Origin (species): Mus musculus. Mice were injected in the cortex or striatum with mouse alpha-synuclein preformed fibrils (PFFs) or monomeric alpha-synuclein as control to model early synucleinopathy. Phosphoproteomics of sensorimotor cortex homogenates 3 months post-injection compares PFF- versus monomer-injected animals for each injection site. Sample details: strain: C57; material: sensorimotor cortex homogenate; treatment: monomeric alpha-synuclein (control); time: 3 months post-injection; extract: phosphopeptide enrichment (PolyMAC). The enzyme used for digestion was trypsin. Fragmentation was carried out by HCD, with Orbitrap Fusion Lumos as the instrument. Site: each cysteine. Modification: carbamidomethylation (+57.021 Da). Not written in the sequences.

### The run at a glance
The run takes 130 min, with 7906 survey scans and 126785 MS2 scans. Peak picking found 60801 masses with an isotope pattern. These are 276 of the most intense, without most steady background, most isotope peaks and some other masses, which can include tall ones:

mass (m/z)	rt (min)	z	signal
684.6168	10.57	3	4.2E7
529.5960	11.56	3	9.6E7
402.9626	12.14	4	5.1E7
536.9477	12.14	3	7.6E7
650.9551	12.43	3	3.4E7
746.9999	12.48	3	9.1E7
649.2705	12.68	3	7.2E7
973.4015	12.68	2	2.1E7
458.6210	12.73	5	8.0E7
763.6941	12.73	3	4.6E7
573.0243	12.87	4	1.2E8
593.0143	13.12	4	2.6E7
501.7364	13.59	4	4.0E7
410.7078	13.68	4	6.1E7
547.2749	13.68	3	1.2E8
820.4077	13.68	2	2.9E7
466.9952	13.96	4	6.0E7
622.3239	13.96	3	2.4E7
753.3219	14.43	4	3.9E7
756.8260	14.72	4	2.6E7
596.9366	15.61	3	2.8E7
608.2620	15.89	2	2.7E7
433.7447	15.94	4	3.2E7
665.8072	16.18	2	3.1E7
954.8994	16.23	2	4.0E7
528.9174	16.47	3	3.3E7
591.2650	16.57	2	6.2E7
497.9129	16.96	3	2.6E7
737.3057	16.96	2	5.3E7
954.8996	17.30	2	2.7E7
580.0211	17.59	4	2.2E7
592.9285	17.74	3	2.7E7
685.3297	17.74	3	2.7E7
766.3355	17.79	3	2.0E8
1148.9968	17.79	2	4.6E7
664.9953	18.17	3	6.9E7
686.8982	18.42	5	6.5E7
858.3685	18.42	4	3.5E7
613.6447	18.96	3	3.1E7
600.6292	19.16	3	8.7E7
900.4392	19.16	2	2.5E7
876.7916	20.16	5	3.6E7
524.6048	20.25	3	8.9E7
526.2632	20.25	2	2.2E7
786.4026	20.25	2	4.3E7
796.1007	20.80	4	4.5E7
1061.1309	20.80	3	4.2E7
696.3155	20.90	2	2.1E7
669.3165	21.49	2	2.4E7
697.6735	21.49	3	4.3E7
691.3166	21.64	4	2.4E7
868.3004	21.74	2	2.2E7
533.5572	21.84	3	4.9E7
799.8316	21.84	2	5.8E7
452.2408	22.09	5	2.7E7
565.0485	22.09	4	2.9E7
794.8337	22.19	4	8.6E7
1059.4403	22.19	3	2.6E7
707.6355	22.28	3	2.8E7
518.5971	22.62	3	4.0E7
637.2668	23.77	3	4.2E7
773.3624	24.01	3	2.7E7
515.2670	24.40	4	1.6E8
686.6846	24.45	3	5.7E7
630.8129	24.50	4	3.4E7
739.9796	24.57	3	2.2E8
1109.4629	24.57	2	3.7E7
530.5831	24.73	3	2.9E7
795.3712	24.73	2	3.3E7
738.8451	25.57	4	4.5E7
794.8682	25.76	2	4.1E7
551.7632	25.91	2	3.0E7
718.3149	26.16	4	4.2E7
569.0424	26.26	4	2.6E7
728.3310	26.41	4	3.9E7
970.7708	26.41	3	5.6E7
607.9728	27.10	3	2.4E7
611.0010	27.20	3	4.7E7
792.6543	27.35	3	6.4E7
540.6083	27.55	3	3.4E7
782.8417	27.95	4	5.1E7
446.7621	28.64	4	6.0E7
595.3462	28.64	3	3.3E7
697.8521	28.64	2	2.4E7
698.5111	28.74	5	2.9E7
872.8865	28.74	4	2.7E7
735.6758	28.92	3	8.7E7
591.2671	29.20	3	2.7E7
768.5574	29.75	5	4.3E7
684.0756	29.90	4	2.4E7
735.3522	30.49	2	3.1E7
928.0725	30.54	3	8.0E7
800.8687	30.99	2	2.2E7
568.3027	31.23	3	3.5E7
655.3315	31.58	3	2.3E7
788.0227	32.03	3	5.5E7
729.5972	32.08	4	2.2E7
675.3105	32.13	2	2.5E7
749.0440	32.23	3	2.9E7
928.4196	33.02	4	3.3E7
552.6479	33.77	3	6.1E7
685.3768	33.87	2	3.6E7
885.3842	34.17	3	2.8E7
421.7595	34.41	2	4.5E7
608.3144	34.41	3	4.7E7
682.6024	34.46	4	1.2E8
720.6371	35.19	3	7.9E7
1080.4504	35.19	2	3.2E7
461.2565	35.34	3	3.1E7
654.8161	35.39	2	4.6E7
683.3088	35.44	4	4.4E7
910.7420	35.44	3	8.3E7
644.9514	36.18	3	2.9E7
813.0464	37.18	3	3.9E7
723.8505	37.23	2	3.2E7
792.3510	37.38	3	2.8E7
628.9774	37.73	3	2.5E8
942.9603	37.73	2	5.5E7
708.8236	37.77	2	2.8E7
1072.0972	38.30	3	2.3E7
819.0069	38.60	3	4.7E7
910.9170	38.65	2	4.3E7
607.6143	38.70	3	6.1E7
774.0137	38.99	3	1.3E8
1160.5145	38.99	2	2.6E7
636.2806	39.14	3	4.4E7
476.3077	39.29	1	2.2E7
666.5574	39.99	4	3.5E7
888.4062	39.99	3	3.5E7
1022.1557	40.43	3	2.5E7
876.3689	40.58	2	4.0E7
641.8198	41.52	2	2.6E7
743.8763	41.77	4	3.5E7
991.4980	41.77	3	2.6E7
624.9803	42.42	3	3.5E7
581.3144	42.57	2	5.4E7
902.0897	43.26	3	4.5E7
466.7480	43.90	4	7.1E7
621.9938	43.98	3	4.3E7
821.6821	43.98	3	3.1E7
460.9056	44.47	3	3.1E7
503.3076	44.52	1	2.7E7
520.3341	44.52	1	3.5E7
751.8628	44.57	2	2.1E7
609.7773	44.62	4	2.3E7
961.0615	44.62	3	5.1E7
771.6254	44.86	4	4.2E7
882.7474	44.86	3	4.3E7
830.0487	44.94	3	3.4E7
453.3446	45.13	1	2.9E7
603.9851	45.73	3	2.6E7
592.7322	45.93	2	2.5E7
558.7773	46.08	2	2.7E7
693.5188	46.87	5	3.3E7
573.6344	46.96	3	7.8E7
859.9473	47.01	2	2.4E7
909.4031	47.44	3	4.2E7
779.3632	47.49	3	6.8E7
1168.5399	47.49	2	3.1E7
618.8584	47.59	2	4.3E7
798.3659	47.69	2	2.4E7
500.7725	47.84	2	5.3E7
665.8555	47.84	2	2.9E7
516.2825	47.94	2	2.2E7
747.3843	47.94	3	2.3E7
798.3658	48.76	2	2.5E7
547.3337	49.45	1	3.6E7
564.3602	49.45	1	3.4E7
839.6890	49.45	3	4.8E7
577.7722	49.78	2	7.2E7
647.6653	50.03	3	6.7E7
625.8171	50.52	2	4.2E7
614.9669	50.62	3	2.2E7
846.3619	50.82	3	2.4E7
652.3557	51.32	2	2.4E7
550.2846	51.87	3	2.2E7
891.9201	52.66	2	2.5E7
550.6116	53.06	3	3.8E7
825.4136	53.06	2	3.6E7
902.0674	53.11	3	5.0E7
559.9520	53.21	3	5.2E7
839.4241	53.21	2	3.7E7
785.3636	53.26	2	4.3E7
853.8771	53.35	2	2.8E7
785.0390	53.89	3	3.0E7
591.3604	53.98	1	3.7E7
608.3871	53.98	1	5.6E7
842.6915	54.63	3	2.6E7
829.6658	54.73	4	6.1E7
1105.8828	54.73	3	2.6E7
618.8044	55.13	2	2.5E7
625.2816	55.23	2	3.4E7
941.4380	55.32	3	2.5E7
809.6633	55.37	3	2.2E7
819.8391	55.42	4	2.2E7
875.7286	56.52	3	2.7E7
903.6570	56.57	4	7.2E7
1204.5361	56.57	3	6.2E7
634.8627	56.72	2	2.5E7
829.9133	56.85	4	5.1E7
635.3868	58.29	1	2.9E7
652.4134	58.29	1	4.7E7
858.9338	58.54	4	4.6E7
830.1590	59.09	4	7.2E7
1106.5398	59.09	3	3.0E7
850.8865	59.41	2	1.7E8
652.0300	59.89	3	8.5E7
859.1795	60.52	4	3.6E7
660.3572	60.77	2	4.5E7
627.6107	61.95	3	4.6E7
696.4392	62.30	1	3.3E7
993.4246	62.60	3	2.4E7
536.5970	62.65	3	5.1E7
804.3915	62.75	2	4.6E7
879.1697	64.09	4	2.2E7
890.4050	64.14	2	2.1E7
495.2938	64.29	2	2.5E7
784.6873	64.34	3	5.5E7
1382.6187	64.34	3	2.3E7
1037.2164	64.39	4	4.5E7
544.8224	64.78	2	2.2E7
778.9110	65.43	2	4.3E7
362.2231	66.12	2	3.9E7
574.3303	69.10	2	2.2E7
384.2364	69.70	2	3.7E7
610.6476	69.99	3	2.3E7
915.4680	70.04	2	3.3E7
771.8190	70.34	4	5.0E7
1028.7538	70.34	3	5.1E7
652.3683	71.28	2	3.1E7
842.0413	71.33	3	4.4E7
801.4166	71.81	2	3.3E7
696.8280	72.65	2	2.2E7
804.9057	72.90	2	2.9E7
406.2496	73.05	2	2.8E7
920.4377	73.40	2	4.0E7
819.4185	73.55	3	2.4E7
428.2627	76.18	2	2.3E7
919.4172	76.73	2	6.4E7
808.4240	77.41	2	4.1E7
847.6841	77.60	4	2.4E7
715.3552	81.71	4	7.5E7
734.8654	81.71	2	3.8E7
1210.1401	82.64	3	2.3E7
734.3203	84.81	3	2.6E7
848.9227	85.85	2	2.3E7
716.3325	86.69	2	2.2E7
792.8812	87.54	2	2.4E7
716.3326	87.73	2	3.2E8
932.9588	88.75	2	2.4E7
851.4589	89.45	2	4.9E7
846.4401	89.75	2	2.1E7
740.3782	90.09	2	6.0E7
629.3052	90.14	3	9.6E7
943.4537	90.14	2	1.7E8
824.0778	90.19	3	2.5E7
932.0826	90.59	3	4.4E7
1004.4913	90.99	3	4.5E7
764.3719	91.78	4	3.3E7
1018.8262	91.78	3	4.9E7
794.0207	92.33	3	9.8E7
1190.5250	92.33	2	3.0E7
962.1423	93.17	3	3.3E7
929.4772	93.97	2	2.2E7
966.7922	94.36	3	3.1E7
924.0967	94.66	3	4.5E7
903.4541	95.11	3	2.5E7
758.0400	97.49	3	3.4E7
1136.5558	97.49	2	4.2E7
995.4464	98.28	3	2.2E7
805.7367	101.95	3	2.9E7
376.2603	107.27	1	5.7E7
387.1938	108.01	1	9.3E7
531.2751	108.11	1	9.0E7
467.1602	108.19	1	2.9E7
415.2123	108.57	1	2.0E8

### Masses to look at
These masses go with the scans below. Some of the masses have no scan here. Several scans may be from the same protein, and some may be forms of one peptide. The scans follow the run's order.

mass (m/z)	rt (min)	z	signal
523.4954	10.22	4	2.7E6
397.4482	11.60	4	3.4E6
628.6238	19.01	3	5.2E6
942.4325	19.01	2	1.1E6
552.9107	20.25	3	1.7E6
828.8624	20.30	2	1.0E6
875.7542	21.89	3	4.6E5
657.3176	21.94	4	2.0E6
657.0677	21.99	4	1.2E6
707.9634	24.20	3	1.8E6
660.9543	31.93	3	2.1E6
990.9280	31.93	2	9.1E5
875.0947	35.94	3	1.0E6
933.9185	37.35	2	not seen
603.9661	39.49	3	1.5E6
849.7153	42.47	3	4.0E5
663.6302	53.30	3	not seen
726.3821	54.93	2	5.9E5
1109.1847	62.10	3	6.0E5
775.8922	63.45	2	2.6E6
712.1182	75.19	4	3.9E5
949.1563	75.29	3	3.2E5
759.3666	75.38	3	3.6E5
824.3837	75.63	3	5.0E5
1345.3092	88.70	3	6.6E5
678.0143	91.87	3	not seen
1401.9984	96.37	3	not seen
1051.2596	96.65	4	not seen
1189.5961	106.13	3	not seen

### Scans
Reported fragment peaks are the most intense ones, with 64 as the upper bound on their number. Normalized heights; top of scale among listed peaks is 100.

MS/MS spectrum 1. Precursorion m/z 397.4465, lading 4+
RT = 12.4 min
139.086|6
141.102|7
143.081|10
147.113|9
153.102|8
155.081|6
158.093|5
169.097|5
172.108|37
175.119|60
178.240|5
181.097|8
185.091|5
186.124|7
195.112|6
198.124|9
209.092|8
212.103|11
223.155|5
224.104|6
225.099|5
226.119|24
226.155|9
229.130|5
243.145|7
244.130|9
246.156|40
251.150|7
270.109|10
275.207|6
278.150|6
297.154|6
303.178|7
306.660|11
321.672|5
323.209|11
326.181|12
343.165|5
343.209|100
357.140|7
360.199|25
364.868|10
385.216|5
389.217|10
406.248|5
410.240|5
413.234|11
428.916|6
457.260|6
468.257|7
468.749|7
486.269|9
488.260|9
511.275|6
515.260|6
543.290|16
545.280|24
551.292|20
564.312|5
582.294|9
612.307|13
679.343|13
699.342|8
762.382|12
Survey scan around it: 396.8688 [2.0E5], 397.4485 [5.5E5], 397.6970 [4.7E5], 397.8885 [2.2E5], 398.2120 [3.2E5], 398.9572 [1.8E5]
Likeliest peptide: AANKT(ph)PPKSPGDPAR
Confidence: more likely than not
Alternative assignments: AANKTPPKS(ph)PGDPAR, less likely
Fragment assignments for the first candidate:
175.12  y(1) +R
246.16  y(2) +A
343.21  y(3) +P
172.11  y(3)(2+)
515.26  y(5) +GD
612.31  y(6) +P
306.66  y(6)(2+)
699.34  y(7) +S
511.28  y(10)(2+) +PPK
143.08  b(2) +AA
385.22  b(4) +NK
158.09  y(1)-17
326.18  y(3)-17
468.26  b(5)-98
229.13  a(3)
141.10  internal PA-28
155.08  internal PG
169.10  internal PA
185.09  internal SP
195.11  internal PP
226.16  internal PK
243.15  internal NK
270.11  internal PGD
323.21  internal PPK
357.14  internal SPGD
410.24  internal PPKS
564.31  internal PPKSPG
Further peaks fit a co-eluting peptide: KGPGPGGPGGAGGAR [z=3] - b(2) 186.12, y(3) 303.18, y(4) 360.20, y(6) 488.26, y(7) 545.28, b(7) 551.29

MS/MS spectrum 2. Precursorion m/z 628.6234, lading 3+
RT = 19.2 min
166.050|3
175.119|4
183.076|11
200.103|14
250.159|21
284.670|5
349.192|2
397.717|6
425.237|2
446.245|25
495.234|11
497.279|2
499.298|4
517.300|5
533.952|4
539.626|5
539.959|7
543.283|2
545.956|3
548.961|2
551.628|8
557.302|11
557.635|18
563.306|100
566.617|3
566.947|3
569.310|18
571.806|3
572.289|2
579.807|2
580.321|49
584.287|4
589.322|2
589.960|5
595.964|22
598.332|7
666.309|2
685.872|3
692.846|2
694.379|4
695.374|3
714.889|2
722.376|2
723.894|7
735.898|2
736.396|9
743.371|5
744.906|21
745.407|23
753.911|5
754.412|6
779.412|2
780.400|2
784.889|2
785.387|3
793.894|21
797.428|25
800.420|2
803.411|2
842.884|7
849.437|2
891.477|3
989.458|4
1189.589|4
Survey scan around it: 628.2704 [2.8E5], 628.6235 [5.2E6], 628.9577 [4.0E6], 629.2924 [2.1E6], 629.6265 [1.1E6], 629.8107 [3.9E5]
Likeliest peptide: AQTTARVS(ph)PPES(ph)PRAR
Confidence: almost certain
Alternative assignments: n/a
Fragment assignments:
175.12  y(1) +R
250.16  y(4)(2+) +PRA
666.31  y(5) +S(ph)
989.46  y(8) +PPE
495.23  y(8)(2+)
842.88  y(14)(2+)
200.10  b(2) +AQ
284.67  y(5)-98(2+)
349.19  y(6)-98(2+)
397.72  y(7)-98(2+)
891.48  y(8)-98
446.25  y(8)-98(2+)
692.85  y(12)-98(2+)
743.37  y(13)-98(2+)
793.89  y(14)-98(2+)
183.08  b(2)-17
797.43  b(8)-98
595.96  precursor-98(3+)

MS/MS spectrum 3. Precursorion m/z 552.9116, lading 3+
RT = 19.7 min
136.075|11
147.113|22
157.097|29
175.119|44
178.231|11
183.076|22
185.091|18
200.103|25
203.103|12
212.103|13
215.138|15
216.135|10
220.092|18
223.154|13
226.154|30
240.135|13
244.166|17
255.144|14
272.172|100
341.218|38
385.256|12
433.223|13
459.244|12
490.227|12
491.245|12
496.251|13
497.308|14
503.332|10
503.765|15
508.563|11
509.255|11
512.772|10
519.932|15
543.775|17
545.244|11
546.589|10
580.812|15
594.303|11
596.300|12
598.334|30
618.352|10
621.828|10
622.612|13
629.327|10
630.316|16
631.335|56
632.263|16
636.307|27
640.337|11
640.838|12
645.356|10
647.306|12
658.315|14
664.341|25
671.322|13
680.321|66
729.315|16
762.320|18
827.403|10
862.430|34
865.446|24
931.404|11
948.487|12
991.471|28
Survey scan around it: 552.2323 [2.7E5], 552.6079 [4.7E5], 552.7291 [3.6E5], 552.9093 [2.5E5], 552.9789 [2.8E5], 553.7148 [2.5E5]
Compared with scan 2, this peptide measures about 227.14 Da lighter. Recurring here: that scan's b(2) and y(1). Shifted by that mass, divided by the ion's charge: that scan's y(8) to 762.32 (y(6) here), y(14)(2+) to 729.32 (y(12)(2+) here).
Likeliest peptide: AQTTARVS(ph)PPES(ph)PR
Confidence: highly likely
Alternative assignments: n/a
Fragment assignments:
175.12  y(1) +R
272.17  y(2) +P
220.09  y(3)(2+) +S(ph)
762.32  y(6) +PPE
729.32  y(12)(2+)
200.10  b(2) +AQ
629.33  b(6)
255.14  y(2)-17
664.34  y(6)-98
680.32  y(12)-98(2+)
183.08  b(2)-17

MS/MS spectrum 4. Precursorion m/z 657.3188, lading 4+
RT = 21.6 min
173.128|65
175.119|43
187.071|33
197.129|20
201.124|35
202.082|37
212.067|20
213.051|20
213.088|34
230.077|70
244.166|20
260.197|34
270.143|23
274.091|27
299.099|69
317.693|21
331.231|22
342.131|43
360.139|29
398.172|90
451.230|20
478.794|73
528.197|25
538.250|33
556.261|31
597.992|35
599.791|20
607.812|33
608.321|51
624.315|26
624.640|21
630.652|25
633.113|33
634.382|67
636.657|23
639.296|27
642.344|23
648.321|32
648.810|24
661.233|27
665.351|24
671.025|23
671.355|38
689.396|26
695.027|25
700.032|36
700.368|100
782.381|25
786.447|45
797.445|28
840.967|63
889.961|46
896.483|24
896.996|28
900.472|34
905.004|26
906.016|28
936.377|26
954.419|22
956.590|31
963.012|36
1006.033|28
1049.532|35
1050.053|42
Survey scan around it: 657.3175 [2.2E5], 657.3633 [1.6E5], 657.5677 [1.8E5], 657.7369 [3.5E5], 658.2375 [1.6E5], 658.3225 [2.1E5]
Likeliest peptide: NDSLSSDQSESVRPS(ph)PPKPHRPK selected as M+1
Confidence: about even
Alternative assignments: NDSLSSDQSES(ph)VRPSPPKPHRPK selected as M+1, less likely; NDSLSSDQS(ph)ESVRPSPPKPHRPK selected as M+1, less likely
Fragment assignments for the first candidate:
244.17  y(2) +PK
634.38  y(5) +PHR
317.69  y(5)(2+)
956.59  y(8) +PPK
478.79  y(8)(2+)
889.96  y(15)(2+)
230.08  b(2) +ND
797.45  y(14)-98(2+)
840.97  y(15)-98(2+)
905.00  y(16)-98(2+)
1006.03  y(18)-98(2+)
1049.53  y(19)-98(2+)
212.07  b(2)-18
213.05  b(2)-17
299.10  b(3)-18
202.08  a(2)

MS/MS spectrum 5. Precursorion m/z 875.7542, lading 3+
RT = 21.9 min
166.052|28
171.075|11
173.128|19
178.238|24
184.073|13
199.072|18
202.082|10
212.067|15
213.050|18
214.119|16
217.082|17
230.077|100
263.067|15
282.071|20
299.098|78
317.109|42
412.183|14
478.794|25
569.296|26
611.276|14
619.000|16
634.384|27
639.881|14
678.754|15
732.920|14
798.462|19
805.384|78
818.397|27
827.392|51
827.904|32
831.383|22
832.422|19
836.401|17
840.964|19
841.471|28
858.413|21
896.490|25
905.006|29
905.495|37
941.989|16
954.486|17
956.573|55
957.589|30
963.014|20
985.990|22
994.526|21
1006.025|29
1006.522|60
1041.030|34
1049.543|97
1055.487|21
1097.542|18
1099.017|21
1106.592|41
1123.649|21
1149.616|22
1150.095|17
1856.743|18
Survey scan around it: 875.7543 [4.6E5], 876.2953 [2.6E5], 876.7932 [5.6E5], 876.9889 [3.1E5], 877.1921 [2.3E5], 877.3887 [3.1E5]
Likeliest peptide: NDSLSSDQSESVRPS(ph)PPKPHRPK
Confidence: highly likely
Alternative assignments: n/a
Fragment assignments:
634.38  y(5)
956.57  y(8) +PPK
478.79  y(8)(2+)
230.08  b(2) +ND
317.11  b(3) +S
639.88  y(11)-98(2+)
840.96  y(15)-98(2+)
905.01  y(16)-98(2+)
1006.03  y(18)-98(2+)
1049.54  y(19)-98(2+)
212.07  b(2)-18
213.05  b(2)-17
299.10  b(3)-18
412.18  b(4)-18
202.08  a(2)
841.47  y(15)-98(2+) isotope
1006.52  y(18)-98(2+) isotope

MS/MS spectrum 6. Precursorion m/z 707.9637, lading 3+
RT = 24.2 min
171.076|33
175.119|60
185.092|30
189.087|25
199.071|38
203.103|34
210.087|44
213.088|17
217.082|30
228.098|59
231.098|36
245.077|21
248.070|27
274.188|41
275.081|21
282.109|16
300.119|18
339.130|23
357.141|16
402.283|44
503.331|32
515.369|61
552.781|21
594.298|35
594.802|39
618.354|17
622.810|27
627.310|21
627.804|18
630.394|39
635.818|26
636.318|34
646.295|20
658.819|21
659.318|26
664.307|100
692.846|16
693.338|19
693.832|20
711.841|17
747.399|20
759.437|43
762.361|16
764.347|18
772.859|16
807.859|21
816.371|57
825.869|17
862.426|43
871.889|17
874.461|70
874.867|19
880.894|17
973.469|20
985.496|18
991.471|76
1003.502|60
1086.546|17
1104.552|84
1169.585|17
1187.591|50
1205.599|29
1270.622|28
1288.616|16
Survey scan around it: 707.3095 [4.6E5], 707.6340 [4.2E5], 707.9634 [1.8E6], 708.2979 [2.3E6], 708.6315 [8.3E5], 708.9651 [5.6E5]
Likeliest peptide: GS(ph)TESCNTTTEDEDLKVR
Confidence: less likely
Alternative assignments: GSTES(ph)CNTTTEDEDLKVR, less likely; GST(ph)ESCNTTTEDEDLKVR, less likely; GSTESCNTT(ph)TEDEDLKVR, less likely
Fragment assignments for the first candidate:
175.12  y(1) +R
274.19  y(2) +V
402.28  y(3) +K
515.37  y(4) +L
630.39  y(5) +D
759.44  y(6) +E
874.46  y(7) +D
1003.50  y(8) +E
1104.55  y(9) +T
552.78  y(9)(2+)
1205.60  y(10) +T
985.50  y(8)-18
1086.55  y(9)-18
1187.59  y(10)-18
594.30  y(10)-18(2+)
825.87  y(14)-17(2+)
228.10  b(3)-98
357.14  b(4)-98
185.09  internal TT-18
189.09  internal ES-28
199.07  internal ES-18
203.10  internal TT
213.09  internal TE-18
217.08  internal ES
231.10  internal TE
245.08  internal ED
248.07  internal SC
275.08  internal CN
594.80  y(10)-18(2+) isotope

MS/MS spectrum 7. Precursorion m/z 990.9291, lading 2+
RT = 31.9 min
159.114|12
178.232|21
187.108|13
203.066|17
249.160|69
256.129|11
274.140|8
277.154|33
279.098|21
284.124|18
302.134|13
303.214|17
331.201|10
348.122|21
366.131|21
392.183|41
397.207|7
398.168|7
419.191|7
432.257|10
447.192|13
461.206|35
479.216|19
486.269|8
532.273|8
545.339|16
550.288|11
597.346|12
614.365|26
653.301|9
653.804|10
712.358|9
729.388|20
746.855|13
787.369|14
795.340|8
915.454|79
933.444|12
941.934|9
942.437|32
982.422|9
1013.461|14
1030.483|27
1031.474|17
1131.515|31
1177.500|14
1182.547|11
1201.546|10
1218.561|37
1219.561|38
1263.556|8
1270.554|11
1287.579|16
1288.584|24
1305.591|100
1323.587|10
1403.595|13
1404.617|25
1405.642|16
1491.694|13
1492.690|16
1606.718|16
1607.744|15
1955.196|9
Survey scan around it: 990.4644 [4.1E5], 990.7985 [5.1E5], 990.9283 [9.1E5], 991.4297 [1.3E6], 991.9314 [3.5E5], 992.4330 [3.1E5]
Likeliest peptide: LYDSVSSTDGEDS(ph)LERK
Confidence: almost certain
Alternative assignments: n/a
Fragment assignments:
303.21  y(2) +RK
432.26  y(3) +E
545.34  y(4) +L
795.34  y(14)(2+)
277.15  b(2) +LY
392.18  b(3) +D
479.22  b(4) +S
614.37  y(5)-98
729.39  y(6)-98
915.45  y(8)-98
1030.48  y(9)-98
1218.56  y(11)-98
1305.59  y(12)-98
653.30  y(12)-98(2+)
1491.69  y(14)-98
1606.72  y(15)-98
461.21  b(4)-18
249.16  a(2)
941.93  precursor-98(2+)
982.42  precursor-17(2+)
159.11  internal SV-28
187.11  internal SV
203.07  internal DS
256.13  internal SVS-18
274.14  internal SVS
279.10  internal YD
284.12  internal DSV-18
302.13  internal DSV
348.12  internal YDS-18
366.13  internal YDS
653.80  y(12)-98(2+) isotope
1219.56  y(11)-98 isotope
1492.69  y(14)-98 isotope

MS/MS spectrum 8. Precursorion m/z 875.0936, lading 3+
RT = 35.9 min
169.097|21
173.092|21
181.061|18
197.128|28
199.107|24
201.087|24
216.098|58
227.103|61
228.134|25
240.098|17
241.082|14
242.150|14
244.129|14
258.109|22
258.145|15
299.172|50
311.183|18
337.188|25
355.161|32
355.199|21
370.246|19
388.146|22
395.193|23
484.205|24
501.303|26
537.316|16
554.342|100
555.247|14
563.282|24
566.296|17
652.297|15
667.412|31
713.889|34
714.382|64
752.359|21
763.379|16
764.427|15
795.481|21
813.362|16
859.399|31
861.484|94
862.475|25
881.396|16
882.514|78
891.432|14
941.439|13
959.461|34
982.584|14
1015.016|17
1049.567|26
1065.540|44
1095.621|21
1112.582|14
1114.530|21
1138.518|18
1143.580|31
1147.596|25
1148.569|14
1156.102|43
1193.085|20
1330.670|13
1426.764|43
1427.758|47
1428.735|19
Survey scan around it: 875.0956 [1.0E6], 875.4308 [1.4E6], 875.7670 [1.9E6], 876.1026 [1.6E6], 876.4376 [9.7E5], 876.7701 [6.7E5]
Likeliest peptide: SQSGS(ph)PVRYQQETNVSQLPGRPK
Confidence: about even
Alternative assignments: SQS(ph)GSPVRYQQETNVSQLPGRPK, less likely; SQSGSPVRY(ph)QQETNVSQLPGRPK, less likely; SQSGSPVRYQQET(ph)NVSQLPGRPK, less likely
Fragment assignments for the first candidate:
554.34  y(5)
667.41  y(6) +L
795.48  y(7) +Q
882.51  y(8) +S
1095.62  y(10) +NV
216.10  b(2) +SQ
537.32  y(5)-17

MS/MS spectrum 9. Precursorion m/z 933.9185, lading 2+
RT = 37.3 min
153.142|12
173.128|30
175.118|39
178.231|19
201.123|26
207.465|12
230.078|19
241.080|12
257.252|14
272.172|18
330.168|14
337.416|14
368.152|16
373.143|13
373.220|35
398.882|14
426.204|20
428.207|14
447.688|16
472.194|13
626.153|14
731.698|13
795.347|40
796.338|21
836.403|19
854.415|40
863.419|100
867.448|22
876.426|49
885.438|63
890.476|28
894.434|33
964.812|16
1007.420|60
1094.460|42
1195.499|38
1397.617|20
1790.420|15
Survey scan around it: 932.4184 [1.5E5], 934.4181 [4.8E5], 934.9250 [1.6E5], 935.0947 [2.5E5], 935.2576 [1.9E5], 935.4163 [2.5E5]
Likeliest peptide: DLTGGDLTSPDASASSCGR
Confidence: highly likely
Alternative assignments: n/a
Fragment assignments:
175.12  y(1) +R
795.35  y(8)
1007.42  y(10) +PD
1094.46  y(11) +S
1195.50  y(12) +T
330.17  b(3) +DLT
426.20  b(5)-18
201.12  a(2)
230.08  internal GGD

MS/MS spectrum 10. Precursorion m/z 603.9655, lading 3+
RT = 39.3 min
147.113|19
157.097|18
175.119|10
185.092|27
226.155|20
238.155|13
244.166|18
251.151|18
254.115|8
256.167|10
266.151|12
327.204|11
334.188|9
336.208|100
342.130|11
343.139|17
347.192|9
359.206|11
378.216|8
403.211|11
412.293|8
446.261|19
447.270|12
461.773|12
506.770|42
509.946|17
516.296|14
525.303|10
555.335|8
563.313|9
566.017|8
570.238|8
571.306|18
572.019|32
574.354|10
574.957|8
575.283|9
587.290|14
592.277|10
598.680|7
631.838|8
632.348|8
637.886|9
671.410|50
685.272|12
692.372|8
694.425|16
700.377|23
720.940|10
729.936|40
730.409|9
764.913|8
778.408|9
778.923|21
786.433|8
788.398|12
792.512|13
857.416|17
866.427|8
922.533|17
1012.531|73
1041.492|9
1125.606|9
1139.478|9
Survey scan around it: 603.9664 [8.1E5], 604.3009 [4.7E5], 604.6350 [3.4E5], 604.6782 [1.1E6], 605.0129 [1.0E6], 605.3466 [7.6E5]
Likeliest peptide: SPS(ph)PVHLPEDPKVAEK
Confidence: more likely than not
Alternative assignments: S(ph)PSPVHLPEDPKVAEK, less likely
Fragment assignments for the first candidate:
147.11  y(1) +K
347.19  y(3) +AE
446.26  y(4) +V
574.35  y(5) +K
671.41  y(6) +P
336.21  y(6)(2+)
786.43  y(7) +D
1012.53  y(9) +PE
506.77  y(9)(2+)
1125.61  y(10) +L
563.31  y(10)(2+)
631.84  y(11)(2+) +H
574.96  y(15)(3+)
185.09  b(2) +SP
685.27  b(6)
343.14  b(6)(2+)
1139.48  b(10)
570.24  b(10)(2+)
327.20  y(6)-18(2+)
254.12  b(3)-98
587.29  b(6)-98
700.38  b(7)-98
1041.49  b(10)-98
157.10  a(2)
571.31  precursor-98(3+)
226.16  internal PK
251.15  internal HL
334.19  internal PVH
342.13  internal PED
447.27  internal PVHL
525.30  internal PKVAE

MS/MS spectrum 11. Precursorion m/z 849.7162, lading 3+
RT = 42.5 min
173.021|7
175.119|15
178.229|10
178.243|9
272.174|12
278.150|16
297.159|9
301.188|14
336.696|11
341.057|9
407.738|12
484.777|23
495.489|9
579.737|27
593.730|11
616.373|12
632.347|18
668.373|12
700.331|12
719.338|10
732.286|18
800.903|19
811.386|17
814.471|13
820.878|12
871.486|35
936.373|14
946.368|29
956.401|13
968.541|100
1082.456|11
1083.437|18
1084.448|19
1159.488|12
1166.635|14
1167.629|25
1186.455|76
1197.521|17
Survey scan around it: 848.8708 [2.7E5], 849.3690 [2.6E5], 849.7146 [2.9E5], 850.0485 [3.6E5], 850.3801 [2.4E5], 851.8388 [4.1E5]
Likeliest peptide: DDERSEVDGGS(ph)GPPTPGPTTTLGPK
Confidence: highly likely
Alternative assignments: n/a
Fragment assignments:
301.19  y(3) +GPK
616.37  y(6) +TTL
814.47  y(8) +PT
407.74  y(8)(2+)
871.49  y(9) +G
968.54  y(10) +P
484.78  y(10)(2+)
1166.64  y(12) +PT
632.35  y(13)(2+) +P
732.29  b(6)
946.37  b(8) +VD
1186.46  b(12)-98
593.73  b(12)-98(2+)

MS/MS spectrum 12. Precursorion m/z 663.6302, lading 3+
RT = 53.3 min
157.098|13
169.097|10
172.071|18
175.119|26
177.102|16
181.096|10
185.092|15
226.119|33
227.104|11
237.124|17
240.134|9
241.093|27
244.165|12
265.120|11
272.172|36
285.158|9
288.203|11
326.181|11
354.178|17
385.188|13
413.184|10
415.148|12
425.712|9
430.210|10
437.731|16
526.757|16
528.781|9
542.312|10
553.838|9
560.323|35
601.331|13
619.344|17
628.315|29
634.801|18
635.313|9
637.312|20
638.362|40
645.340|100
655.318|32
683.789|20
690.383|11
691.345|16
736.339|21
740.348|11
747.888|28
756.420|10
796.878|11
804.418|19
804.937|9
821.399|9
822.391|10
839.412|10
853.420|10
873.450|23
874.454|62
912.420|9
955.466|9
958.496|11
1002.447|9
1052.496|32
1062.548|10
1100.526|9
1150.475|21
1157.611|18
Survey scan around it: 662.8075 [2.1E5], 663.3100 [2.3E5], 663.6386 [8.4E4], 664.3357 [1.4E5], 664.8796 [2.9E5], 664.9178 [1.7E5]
Likeliest peptide: QPGFPQPSPSDDPSLS(ph)PR
Confidence: highly likely
Alternative assignments: QPGFPQPSPSDDPS(ph)LSPR, less likely
Fragment assignments for the first candidate:
175.12  y(1) +R
272.17  y(2) +P
736.34  y(6)
1150.48  y(10)
226.12  b(2) +QP
430.21  b(4) +GF
655.32  b(6) +PQ
839.41  b(8) +PS
638.36  y(6)-98
1052.50  y(10)-98
526.76  y(10)-98(2+)
413.18  b(4)-17
637.31  b(6)-18
821.40  b(8)-18
415.15  internal PSDD

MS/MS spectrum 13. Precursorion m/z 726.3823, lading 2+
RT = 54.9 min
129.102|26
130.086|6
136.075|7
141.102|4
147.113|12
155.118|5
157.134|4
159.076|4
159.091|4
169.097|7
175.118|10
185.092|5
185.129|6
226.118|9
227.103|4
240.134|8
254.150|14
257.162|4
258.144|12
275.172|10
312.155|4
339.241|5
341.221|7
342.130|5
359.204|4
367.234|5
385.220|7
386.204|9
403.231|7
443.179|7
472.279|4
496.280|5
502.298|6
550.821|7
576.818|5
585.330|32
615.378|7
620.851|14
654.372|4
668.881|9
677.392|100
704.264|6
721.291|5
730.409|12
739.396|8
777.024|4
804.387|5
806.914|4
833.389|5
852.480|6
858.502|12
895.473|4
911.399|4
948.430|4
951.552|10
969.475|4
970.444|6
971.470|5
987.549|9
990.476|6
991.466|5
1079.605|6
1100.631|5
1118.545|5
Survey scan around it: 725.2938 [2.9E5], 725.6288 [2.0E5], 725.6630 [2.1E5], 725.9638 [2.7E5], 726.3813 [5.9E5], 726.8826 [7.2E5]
Likeliest peptide: LAS(ph)LEKDLVQQK
Confidence: almost certain
Alternative assignments: n/a
Fragment assignments:
147.11  y(1) +K
275.17  y(2) +Q
403.23  y(3) +Q
502.30  y(4) +V
615.38  y(5) +L
730.41  y(6) +D
858.50  y(7) +K
987.55  y(8) +E
1100.63  y(9) +L
550.82  y(9)(2+)
185.13  b(2) +LA
129.10  y(1)-18
130.09  y(1)-17
257.16  y(2)-18
258.14  y(2)-17
385.22  y(3)-18
386.20  y(3)-17
585.33  y(10)-98(2+)
620.85  y(11)-98(2+)
254.15  b(3)-98
367.23  b(4)-98
496.28  b(5)-98
739.40  b(7)-98
852.48  b(8)-98
951.55  b(9)-98
1079.61  b(10)-98
157.13  a(2)
677.39  precursor-98(2+)

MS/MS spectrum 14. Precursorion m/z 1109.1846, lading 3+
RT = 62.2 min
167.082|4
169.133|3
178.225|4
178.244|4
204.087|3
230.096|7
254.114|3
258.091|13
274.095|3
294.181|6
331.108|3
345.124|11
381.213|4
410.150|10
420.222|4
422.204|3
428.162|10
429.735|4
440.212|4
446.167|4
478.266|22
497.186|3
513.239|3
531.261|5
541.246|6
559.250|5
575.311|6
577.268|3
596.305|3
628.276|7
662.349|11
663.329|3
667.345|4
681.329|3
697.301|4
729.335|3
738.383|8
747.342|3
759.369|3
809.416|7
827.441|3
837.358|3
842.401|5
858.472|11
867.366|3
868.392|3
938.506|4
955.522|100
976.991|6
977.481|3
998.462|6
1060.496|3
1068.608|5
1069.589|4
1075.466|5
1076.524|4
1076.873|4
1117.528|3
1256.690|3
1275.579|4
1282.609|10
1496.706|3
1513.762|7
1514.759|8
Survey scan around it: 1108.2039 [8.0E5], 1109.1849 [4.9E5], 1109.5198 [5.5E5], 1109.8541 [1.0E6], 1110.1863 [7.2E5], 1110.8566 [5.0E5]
Likeliest peptide: ISPCSTLTSSTAS(ph)PPASSPCSTLPPVSTNAAAK
Confidence: more likely than not
Alternative assignments: n/a
Fragment assignments:
575.31  y(6)
662.35  y(7) +S
381.21  y(8)(2+) +V
858.47  y(9) +P
429.74  y(9)(2+)
955.52  y(10) +P
478.27  y(10)(2+)
1068.61  y(11) +L
1256.69  y(13) +ST
1513.76  y(15) +PC
976.99  y(20)(2+)
1060.50  y(21)(2+) +S(ph)
759.37  b(7)
938.51  y(10)-17
628.28  b(6)-18
842.40  b(8)-18
1117.53  b(11)-18
1275.58  b(13)-98
1076.52  precursor-98(3+)
230.10  internal PC-28
258.09  internal PC
294.18  internal PPV
345.12  internal SPC
440.21  internal PPASS
596.31  internal PPVSTN
1514.76  y(15) isotope

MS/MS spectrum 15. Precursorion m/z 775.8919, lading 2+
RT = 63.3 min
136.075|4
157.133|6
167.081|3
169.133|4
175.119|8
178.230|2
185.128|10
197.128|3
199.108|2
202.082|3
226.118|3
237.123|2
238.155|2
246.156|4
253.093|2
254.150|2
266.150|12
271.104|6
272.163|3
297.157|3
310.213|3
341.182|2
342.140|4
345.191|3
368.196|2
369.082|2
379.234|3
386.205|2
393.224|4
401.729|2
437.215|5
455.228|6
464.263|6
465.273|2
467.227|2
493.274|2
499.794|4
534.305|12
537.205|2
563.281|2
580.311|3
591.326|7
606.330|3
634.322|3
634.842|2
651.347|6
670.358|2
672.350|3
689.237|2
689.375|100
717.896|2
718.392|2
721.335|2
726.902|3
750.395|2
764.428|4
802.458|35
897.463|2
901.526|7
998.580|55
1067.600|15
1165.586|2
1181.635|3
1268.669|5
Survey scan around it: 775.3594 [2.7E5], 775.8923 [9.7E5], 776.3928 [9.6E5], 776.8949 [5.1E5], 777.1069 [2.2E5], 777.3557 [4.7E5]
Likeliest peptide: LASNS(ph)PVLPQAFAR
Confidence: almost certain
Alternative assignments: n/a
Fragment assignments:
175.12  y(1) +R
246.16  y(2) +A
393.22  y(3) +F
464.26  y(4) +A
689.38  y(6) +PQ
802.46  y(7) +L
401.73  y(7)(2+)
901.53  y(8) +V
998.58  y(9) +P
499.79  y(9)(2+)
1165.59  y(10) +S(ph)
185.13  b(2) +LA
272.16  b(3) +S
386.21  b(4) +N
672.35  y(6)-17
1067.60  y(10)-98
534.31  y(10)-98(2+)
1181.64  y(11)-98
591.33  y(11)-98(2+)
1268.67  y(12)-98
634.84  y(12)-98(2+)
670.36  y(13)-98(2+)
254.15  b(3)-18
368.20  b(4)-18
455.23  b(5)-98
651.35  b(7)-98
764.43  b(8)-98
157.13  a(2)
726.90  precursor-98(2+)
169.13  internal PV-28
197.13  internal PV
202.08  internal SN
226.12  internal PQ
297.16  internal PQA
310.21  internal PVL
369.08  internal SNS(ph)

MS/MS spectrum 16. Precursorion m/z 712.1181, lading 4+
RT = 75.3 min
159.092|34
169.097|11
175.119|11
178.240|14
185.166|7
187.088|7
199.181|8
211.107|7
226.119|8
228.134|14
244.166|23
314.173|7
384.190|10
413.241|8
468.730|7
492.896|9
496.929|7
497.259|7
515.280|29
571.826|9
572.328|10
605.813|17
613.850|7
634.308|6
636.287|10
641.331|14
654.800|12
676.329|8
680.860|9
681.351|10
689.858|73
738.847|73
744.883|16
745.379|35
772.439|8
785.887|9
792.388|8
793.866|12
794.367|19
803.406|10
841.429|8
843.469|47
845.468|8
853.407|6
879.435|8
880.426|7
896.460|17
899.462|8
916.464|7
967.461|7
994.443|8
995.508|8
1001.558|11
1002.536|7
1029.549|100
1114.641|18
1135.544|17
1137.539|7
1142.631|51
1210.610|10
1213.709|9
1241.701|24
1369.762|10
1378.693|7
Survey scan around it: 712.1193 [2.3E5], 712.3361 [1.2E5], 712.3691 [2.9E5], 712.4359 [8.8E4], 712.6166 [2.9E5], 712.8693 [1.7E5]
Likeliest peptide: LIRPEYAWIVQPASGAVSDRPGAS(ph)PK
Confidence: highly likely
Alternative assignments: n/a
Fragment assignments:
244.17  y(2) +PK
636.29  y(6)
792.39  y(7) +R
994.44  y(9) +SD
654.80  y(13)(2+)
738.85  y(15)(2+) +PA
492.90  y(15)(3+)
772.44  b(6)
843.47  b(7) +A
1029.55  b(8) +W
515.28  b(8)(2+)
1142.63  b(9) +I
571.83  b(9)(2+)
1241.70  b(10) +V
1369.76  b(11) +Q
896.46  y(9)-98
995.51  y(10)-98
1210.61  y(13)-98
605.81  y(13)-98(2+)
641.33  y(14)-98(2+)
1378.69  y(15)-98
689.86  y(15)-98(2+)
793.87  y(16)-18(2+)
794.37  y(16)-17(2+)
803.41  y(17)-98(2+)
413.24  b(7)-18(2+)
199.18  a(2)
1001.56  a(8)
1114.64  a(9)
1213.71  a(10)
169.10  internal PA
226.12  internal QP
228.13  internal VQ
384.19  internal QPAS
159.09  immonium W
572.33  b(9)(2+) isotope

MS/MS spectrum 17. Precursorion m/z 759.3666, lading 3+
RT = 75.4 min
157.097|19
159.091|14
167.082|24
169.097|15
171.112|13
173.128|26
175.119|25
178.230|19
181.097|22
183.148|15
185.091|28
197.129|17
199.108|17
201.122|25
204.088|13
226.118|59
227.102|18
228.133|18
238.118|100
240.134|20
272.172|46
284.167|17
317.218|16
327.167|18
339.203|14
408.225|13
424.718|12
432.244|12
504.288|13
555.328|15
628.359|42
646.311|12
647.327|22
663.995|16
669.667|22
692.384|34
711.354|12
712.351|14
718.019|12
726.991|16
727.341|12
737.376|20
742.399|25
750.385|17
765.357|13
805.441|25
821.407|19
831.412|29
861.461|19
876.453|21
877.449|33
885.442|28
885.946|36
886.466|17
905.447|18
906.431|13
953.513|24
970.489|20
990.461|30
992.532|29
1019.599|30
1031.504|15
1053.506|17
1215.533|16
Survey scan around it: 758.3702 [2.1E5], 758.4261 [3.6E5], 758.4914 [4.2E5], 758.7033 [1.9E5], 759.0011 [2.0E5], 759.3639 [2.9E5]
Likeliest peptide: GLS(ph)PACSDSSTLTLIHSALHK selected as M+1
Confidence: highly likely
Alternative assignments: n/a
Fragment assignments:
284.17  y(2) +HK
555.33  y(5) +SAL
692.38  y(6) +H
1019.60  y(9) +TLI
805.44  y(15)(2+)
885.44  y(16)(2+) +C
171.11  b(2) +GL
876.45  y(16)-18(2+)
240.13  b(3)-98
408.23  b(5)-98
885.95  y(16)(2+) isotope

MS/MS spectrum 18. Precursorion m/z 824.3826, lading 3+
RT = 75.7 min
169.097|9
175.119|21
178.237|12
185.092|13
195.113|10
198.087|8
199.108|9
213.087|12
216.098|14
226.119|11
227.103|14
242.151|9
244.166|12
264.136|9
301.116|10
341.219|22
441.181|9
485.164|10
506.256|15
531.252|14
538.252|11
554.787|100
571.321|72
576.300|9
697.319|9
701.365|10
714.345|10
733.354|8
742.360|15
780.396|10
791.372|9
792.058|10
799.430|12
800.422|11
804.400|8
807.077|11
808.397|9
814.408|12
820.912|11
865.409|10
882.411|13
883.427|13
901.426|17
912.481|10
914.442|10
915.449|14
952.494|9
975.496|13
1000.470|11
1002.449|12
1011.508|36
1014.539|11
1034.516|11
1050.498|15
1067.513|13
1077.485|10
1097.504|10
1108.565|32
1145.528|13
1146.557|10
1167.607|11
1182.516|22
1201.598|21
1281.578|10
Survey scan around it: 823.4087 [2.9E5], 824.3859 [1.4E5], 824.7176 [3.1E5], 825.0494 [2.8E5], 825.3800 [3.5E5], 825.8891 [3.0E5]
Likeliest peptide: SQPPS(ph)PGLIAS(ph)PAPPDLDPEAVR
Confidence: highly likely
Alternative assignments: n/a
Fragment assignments:
175.12  y(1) +R
571.32  y(5)
799.43  y(7) +LD
1011.51  y(9) +PD
506.26  y(9)(2+)
1108.57  y(10) +P
554.79  y(10)(2+)
216.10  b(2) +SQ
198.09  b(2)-18
1097.50  b(11)-98
538.25  internal PPDLD

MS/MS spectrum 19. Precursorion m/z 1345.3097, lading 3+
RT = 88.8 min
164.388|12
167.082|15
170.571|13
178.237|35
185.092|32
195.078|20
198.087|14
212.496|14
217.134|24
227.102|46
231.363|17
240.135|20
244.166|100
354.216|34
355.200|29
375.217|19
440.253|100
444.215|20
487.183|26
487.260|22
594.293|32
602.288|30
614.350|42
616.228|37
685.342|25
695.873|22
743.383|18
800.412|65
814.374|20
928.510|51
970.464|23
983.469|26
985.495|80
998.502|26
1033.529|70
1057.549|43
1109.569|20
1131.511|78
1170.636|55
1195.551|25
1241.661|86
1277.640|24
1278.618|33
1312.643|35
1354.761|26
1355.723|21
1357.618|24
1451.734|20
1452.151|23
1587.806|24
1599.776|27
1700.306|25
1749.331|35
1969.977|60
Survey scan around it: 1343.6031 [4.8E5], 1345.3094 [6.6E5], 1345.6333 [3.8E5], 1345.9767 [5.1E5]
Likeliest peptide: KLES(ph)PPPSTNPFLEDETTPEMEELALEKGELEQPK selected as M+1
Confidence: more likely than not
Alternative assignments: KLESPPPS(ph)TNPFLEDETTPEMEELALEKGELEQPK selected as M+1, less likely
Fragment assignments for the first candidate:
244.17  y(2) +PK
614.35  y(5) +LEQ
743.38  y(6) +E
800.41  y(7) +G
928.51  y(8) +K
1057.55  y(9) +E
1170.64  y(10) +L
1241.66  y(11) +A
1354.76  y(12) +L
1969.98  y(17)
985.50  y(17)(2+)
1131.51  b(10)
354.22  y(3)-18
355.20  y(3)-17
440.25  b(4)-98
1033.53  b(10)-98
1277.64  b(12)-98
1357.62  b(12)-18
695.87  b(13)-98(2+)
983.47  b(18)-98(2+)
167.08  internal PS-18
185.09  internal PS
227.10  internal PE
487.18  internal PEME
616.23  internal PEMEE

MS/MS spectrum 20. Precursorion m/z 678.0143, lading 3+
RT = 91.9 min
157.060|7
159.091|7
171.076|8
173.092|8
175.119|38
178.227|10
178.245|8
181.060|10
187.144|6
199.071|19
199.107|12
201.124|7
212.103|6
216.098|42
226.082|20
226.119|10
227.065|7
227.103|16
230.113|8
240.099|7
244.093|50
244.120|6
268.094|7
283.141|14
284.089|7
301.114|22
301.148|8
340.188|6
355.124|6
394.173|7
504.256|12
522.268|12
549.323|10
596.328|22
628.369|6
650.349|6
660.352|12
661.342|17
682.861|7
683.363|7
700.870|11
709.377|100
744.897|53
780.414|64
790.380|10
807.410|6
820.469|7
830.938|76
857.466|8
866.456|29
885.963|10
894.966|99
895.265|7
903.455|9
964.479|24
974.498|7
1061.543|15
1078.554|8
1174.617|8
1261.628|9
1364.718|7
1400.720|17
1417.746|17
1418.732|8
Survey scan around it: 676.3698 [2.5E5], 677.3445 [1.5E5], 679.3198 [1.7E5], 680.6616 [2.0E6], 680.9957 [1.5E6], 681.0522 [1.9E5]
Likeliest peptide: NEGATAAPELSALEEAFRR
Confidence: almost certain
Alternative assignments: n/a
Fragment assignments:
175.12  y(1) +R
549.32  y(4) +AFR
807.41  y(6) +EE
596.33  y(10)(2+)
1417.75  y(12) +PE
709.38  y(12)(2+)
744.90  y(13)(2+) +A
780.41  y(14)(2+) +A
830.94  y(15)(2+) +T
866.46  y(16)(2+) +A
894.97  y(17)(2+) +G
244.09  b(2) +NE
301.11  b(3) +G
660.35  y(5)-18
661.34  y(5)-17
790.38  y(6)-17
974.50  y(8)-17
1061.54  y(9)-17
1174.62  y(10)-17
1400.72  y(12)-17
700.87  y(12)-17(2+)
885.96  y(17)-18(2+)
226.08  b(2)-18
227.07  b(2)-17
284.09  b(3)-17
355.12  b(4)-17
216.10  a(2)
173.09  internal AT
199.11  internal PE-28
201.12  internal LS
212.10  internal GAT-18
227.10  internal PE
230.11  internal GAT
301.15  internal GATA
340.19  internal PEL
504.26  internal EAFR

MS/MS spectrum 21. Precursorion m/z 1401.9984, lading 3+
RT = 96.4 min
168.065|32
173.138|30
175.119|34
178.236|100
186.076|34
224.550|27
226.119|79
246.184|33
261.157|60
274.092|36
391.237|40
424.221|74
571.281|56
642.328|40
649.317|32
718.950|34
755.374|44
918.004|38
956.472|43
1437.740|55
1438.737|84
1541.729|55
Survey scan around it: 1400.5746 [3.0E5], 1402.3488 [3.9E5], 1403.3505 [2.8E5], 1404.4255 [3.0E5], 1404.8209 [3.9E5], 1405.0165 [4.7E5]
Likeliest peptide: TWAVSSVDTVLS(ph)PTSPGNLPQPESFSPPSSISNIAFYNK selected as M+2
Confidence: less likely
Alternative assignments: TWAVS(ph)SVDTVLSPTSPGNLPQPESFSPPSSISNIAFYNK selected as M+2, less likely; TWAVSSVDTVLSPTS(ph)PGNLPQPESFSPPSSISNIAFYNK selected as M+2, less likely; TWAVSSVDT(ph)VLSPTSPGNLPQPESFSPPSSISNIAFYNK selected as M+2, less likely
Fragment assignments for the first candidate:
261.16  y(2) +NK
424.22  y(3) +Y
642.33  y(5) +AF
1437.74  y(13)
1438.74  y(13) isotope

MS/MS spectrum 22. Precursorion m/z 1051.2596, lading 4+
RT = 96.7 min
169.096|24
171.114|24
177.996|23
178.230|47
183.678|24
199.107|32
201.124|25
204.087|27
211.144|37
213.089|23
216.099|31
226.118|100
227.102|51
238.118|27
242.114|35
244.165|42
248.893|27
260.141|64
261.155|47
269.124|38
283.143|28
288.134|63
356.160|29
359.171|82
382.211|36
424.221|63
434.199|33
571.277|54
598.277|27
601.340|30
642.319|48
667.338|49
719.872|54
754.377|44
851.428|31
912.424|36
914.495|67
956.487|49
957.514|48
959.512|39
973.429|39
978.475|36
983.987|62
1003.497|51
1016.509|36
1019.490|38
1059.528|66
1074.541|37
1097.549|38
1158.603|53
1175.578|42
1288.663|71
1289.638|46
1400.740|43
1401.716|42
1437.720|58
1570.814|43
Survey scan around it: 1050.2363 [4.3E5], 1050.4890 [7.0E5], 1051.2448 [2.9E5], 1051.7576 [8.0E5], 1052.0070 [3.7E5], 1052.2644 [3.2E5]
Likeliest peptide: TWAVSSVDTVLS(ph)PTSPGNLPQPESFSPPSSISNIAFYNK
Confidence: less likely
Alternative assignments: TWAVSSVDTVLSPTSPGNLPQPESFS(ph)PPSSISNIAFYNK, less likely; TWAVS(ph)SVDTVLSPTSPGNLPQPESFSPPSSISNIAFYNK, less likely; TWAVSS(ph)VDTVLSPTSPGNLPQPESFSPPSSISNIAFYNK, less likely
Fragment assignments for the first candidate:
261.16  y(2) +NK
424.22  y(3) +Y
571.28  y(4) +F
642.32  y(5) +A
956.49  y(8) +SNI
1437.72  y(13)
288.13  b(2) +TW
359.17  b(3) +A
754.38  y(14)-17(2+)
983.99  y(18)-18(2+)
260.14  a(2)
242.11  internal SPG
269.12  internal PGN
382.21  internal PGNL

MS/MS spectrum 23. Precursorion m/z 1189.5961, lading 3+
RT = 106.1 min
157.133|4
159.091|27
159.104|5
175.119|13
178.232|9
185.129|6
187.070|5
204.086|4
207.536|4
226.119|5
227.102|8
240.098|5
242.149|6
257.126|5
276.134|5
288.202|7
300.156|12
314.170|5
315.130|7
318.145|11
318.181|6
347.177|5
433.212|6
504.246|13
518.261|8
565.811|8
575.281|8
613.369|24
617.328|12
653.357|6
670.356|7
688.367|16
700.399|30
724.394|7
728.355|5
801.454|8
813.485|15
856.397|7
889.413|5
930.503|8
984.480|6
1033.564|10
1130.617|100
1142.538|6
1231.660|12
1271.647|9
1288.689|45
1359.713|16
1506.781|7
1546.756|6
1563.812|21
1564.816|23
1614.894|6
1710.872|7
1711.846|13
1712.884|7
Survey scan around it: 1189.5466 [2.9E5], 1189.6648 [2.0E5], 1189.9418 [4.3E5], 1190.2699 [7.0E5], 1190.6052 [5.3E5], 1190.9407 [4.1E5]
Likeliest peptide: LADFGLAIEVQGEQQAWFGFAGTPGYLSPEVLR
Confidence: highly likely
Alternative assignments: n/a
Fragment assignments:
175.12  y(1) +R
288.20  y(2) +L
613.37  y(5) +PEV
700.40  y(6) +S
813.49  y(7) +L
1033.56  y(9) +GY
1130.62  y(10) +P
565.81  y(10)(2+)
1231.66  y(11) +T
1288.69  y(12) +G
1359.71  y(13) +A
1506.78  y(14) +F
1563.81  y(15) +G
1710.87  y(16) +F
185.13  b(2) +LA
300.16  b(3) +D
504.25  b(5) +FG
617.33  b(6) +L
688.37  b(7) +A
801.45  b(8) +I
930.50  b(9) +E
1271.65  y(12)-17
670.36  b(7)-18
157.13  a(2)
187.07  internal AD
227.10  internal PE
242.15  internal GLA
257.13  internal QQ
276.13  internal GFA
314.17  internal AIE
315.13  internal QGE
318.15  internal PGY
318.18  internal FGL
518.26  internal PGYLS
159.09  immonium W
1564.82  y(15) isotope

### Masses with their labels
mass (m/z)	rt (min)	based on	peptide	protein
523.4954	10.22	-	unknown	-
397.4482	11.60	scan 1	AANKT(ph)PPKSPGDPAR (site uncertain)	Tppp
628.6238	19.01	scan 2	AQTTARVS(ph)PPES(ph)PRAR	Rims1
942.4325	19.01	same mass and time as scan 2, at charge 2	AQTTARVS(ph)PPES(ph)PRAR	Rims1
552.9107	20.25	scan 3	AQTTARVS(ph)PPES(ph)PR	Rims1
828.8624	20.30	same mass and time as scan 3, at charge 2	AQTTARVS(ph)PPES(ph)PR	Rims1
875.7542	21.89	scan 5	NDSLSSDQSESVRPS(ph)PPKPHRPK	Rims1
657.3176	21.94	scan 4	NDSLSSDQSESVRPS(ph)PPKPHRPK selected as M+1 (site uncertain)	Rims1
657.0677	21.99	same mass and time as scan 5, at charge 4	NDSLSSDQSESVRPS(ph)PPKPHRPK	Rims1
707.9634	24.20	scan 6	GS(ph)TESCNTTTEDEDLKVR (site uncertain)	Camk2g
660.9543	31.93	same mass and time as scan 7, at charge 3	LYDSVSSTDGEDS(ph)LERK	Ppp1r9a
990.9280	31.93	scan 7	LYDSVSSTDGEDS(ph)LERK	Ppp1r9a
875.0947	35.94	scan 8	SQSGS(ph)PVRYQQETNVSQLPGRPK (site uncertain)	Tanc2
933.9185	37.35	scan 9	DLTGGDLTSPDASASSCGR	Ppp1r9a
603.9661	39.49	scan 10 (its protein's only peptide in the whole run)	SPS(ph)PVHLPEDPKVAEK (site uncertain)	Larp4b (rests on one peptide)
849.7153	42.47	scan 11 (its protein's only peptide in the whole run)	DDERSEVDGGS(ph)GPPTPGPTTTLGPK	Srcap (rests on one peptide)
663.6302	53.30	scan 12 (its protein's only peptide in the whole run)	QPGFPQPSPSDDPSLS(ph)PR (site uncertain)	Ppp1r14a (rests on one peptide)
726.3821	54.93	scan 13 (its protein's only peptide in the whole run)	LAS(ph)LEKDLVQQK	Kif16b (rests on one peptide)
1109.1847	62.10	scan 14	ISPCSTLTSSTAS(ph)PPASSPCSTLPPVSTNAAAK (uncertain)	Tanc2, if the peptide is right
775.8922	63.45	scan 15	LASNS(ph)PVLPQAFAR	Psmd9
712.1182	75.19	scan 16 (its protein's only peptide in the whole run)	LIRPEYAWIVQPASGAVSDRPGAS(ph)PK	Nup160 (rests on one peptide)
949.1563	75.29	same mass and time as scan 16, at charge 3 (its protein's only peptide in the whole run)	LIRPEYAWIVQPASGAVSDRPGAS(ph)PK	Nup160 (rests on one peptide)
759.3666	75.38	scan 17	GLS(ph)PACSDSSTLTLIHSALHK selected as M+1	Crocc
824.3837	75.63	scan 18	SQPPS(ph)PGLIAS(ph)PAPPDLDPEAVR	Crocc
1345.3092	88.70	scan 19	KLES(ph)PPPSTNPFLEDETTPEMEELALEKGELEQPK selected as M+1 (site uncertain)	Vps53
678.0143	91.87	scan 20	NEGATAAPELSALEEAFRR	Tppp
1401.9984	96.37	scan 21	TWAVSSVDTVLS(ph)PTSPGNLPQPESFSPPSSISNIAFYNK selected as M+2 (only a guess)	Tanc2, if the peptide is right
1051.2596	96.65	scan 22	TWAVSSVDTVLS(ph)PTSPGNLPQPESFSPPSSISNIAFYNK (only a guess)	Tanc2, if the peptide is right
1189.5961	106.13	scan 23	LADFGLAIEVQGEQQAWFGFAGTPGYLSPEVLR	Camk2g

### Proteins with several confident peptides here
- Scans 1 and 20: 2 peptides of Tubulin polymerization-promoting protein (Tppp, Q7TQD2). These scans cover residues 11-25 and 38-56 of its 218 residues.
- Scans 2, 3, 4 and 5: 3 peptides of Regulating synaptic membrane exocytosis 1 (Rims1, F6VBV0). These scans cover residues 436-451 and 512-534 of its 1666 residues.
- Scans 6 and 23: 2 peptides of Calcium/calmodulin-dependent protein kinase type II subunit gamma (Camk2g, Q923T9). These scans cover residues 155-187 and 380-397 of its 529 residues.
- Scans 7 and 9: 2 peptides of Neurabin-1 (Ppp1r9a, Q7TN74). These scans cover residues 364-382 and 904-920 of its 1095 residues.
- Scans 17 and 18: 2 peptides of Rootletin (Crocc, Q8CJ40). These scans cover residues 511-531 and 1479-1501 of its 2009 residues.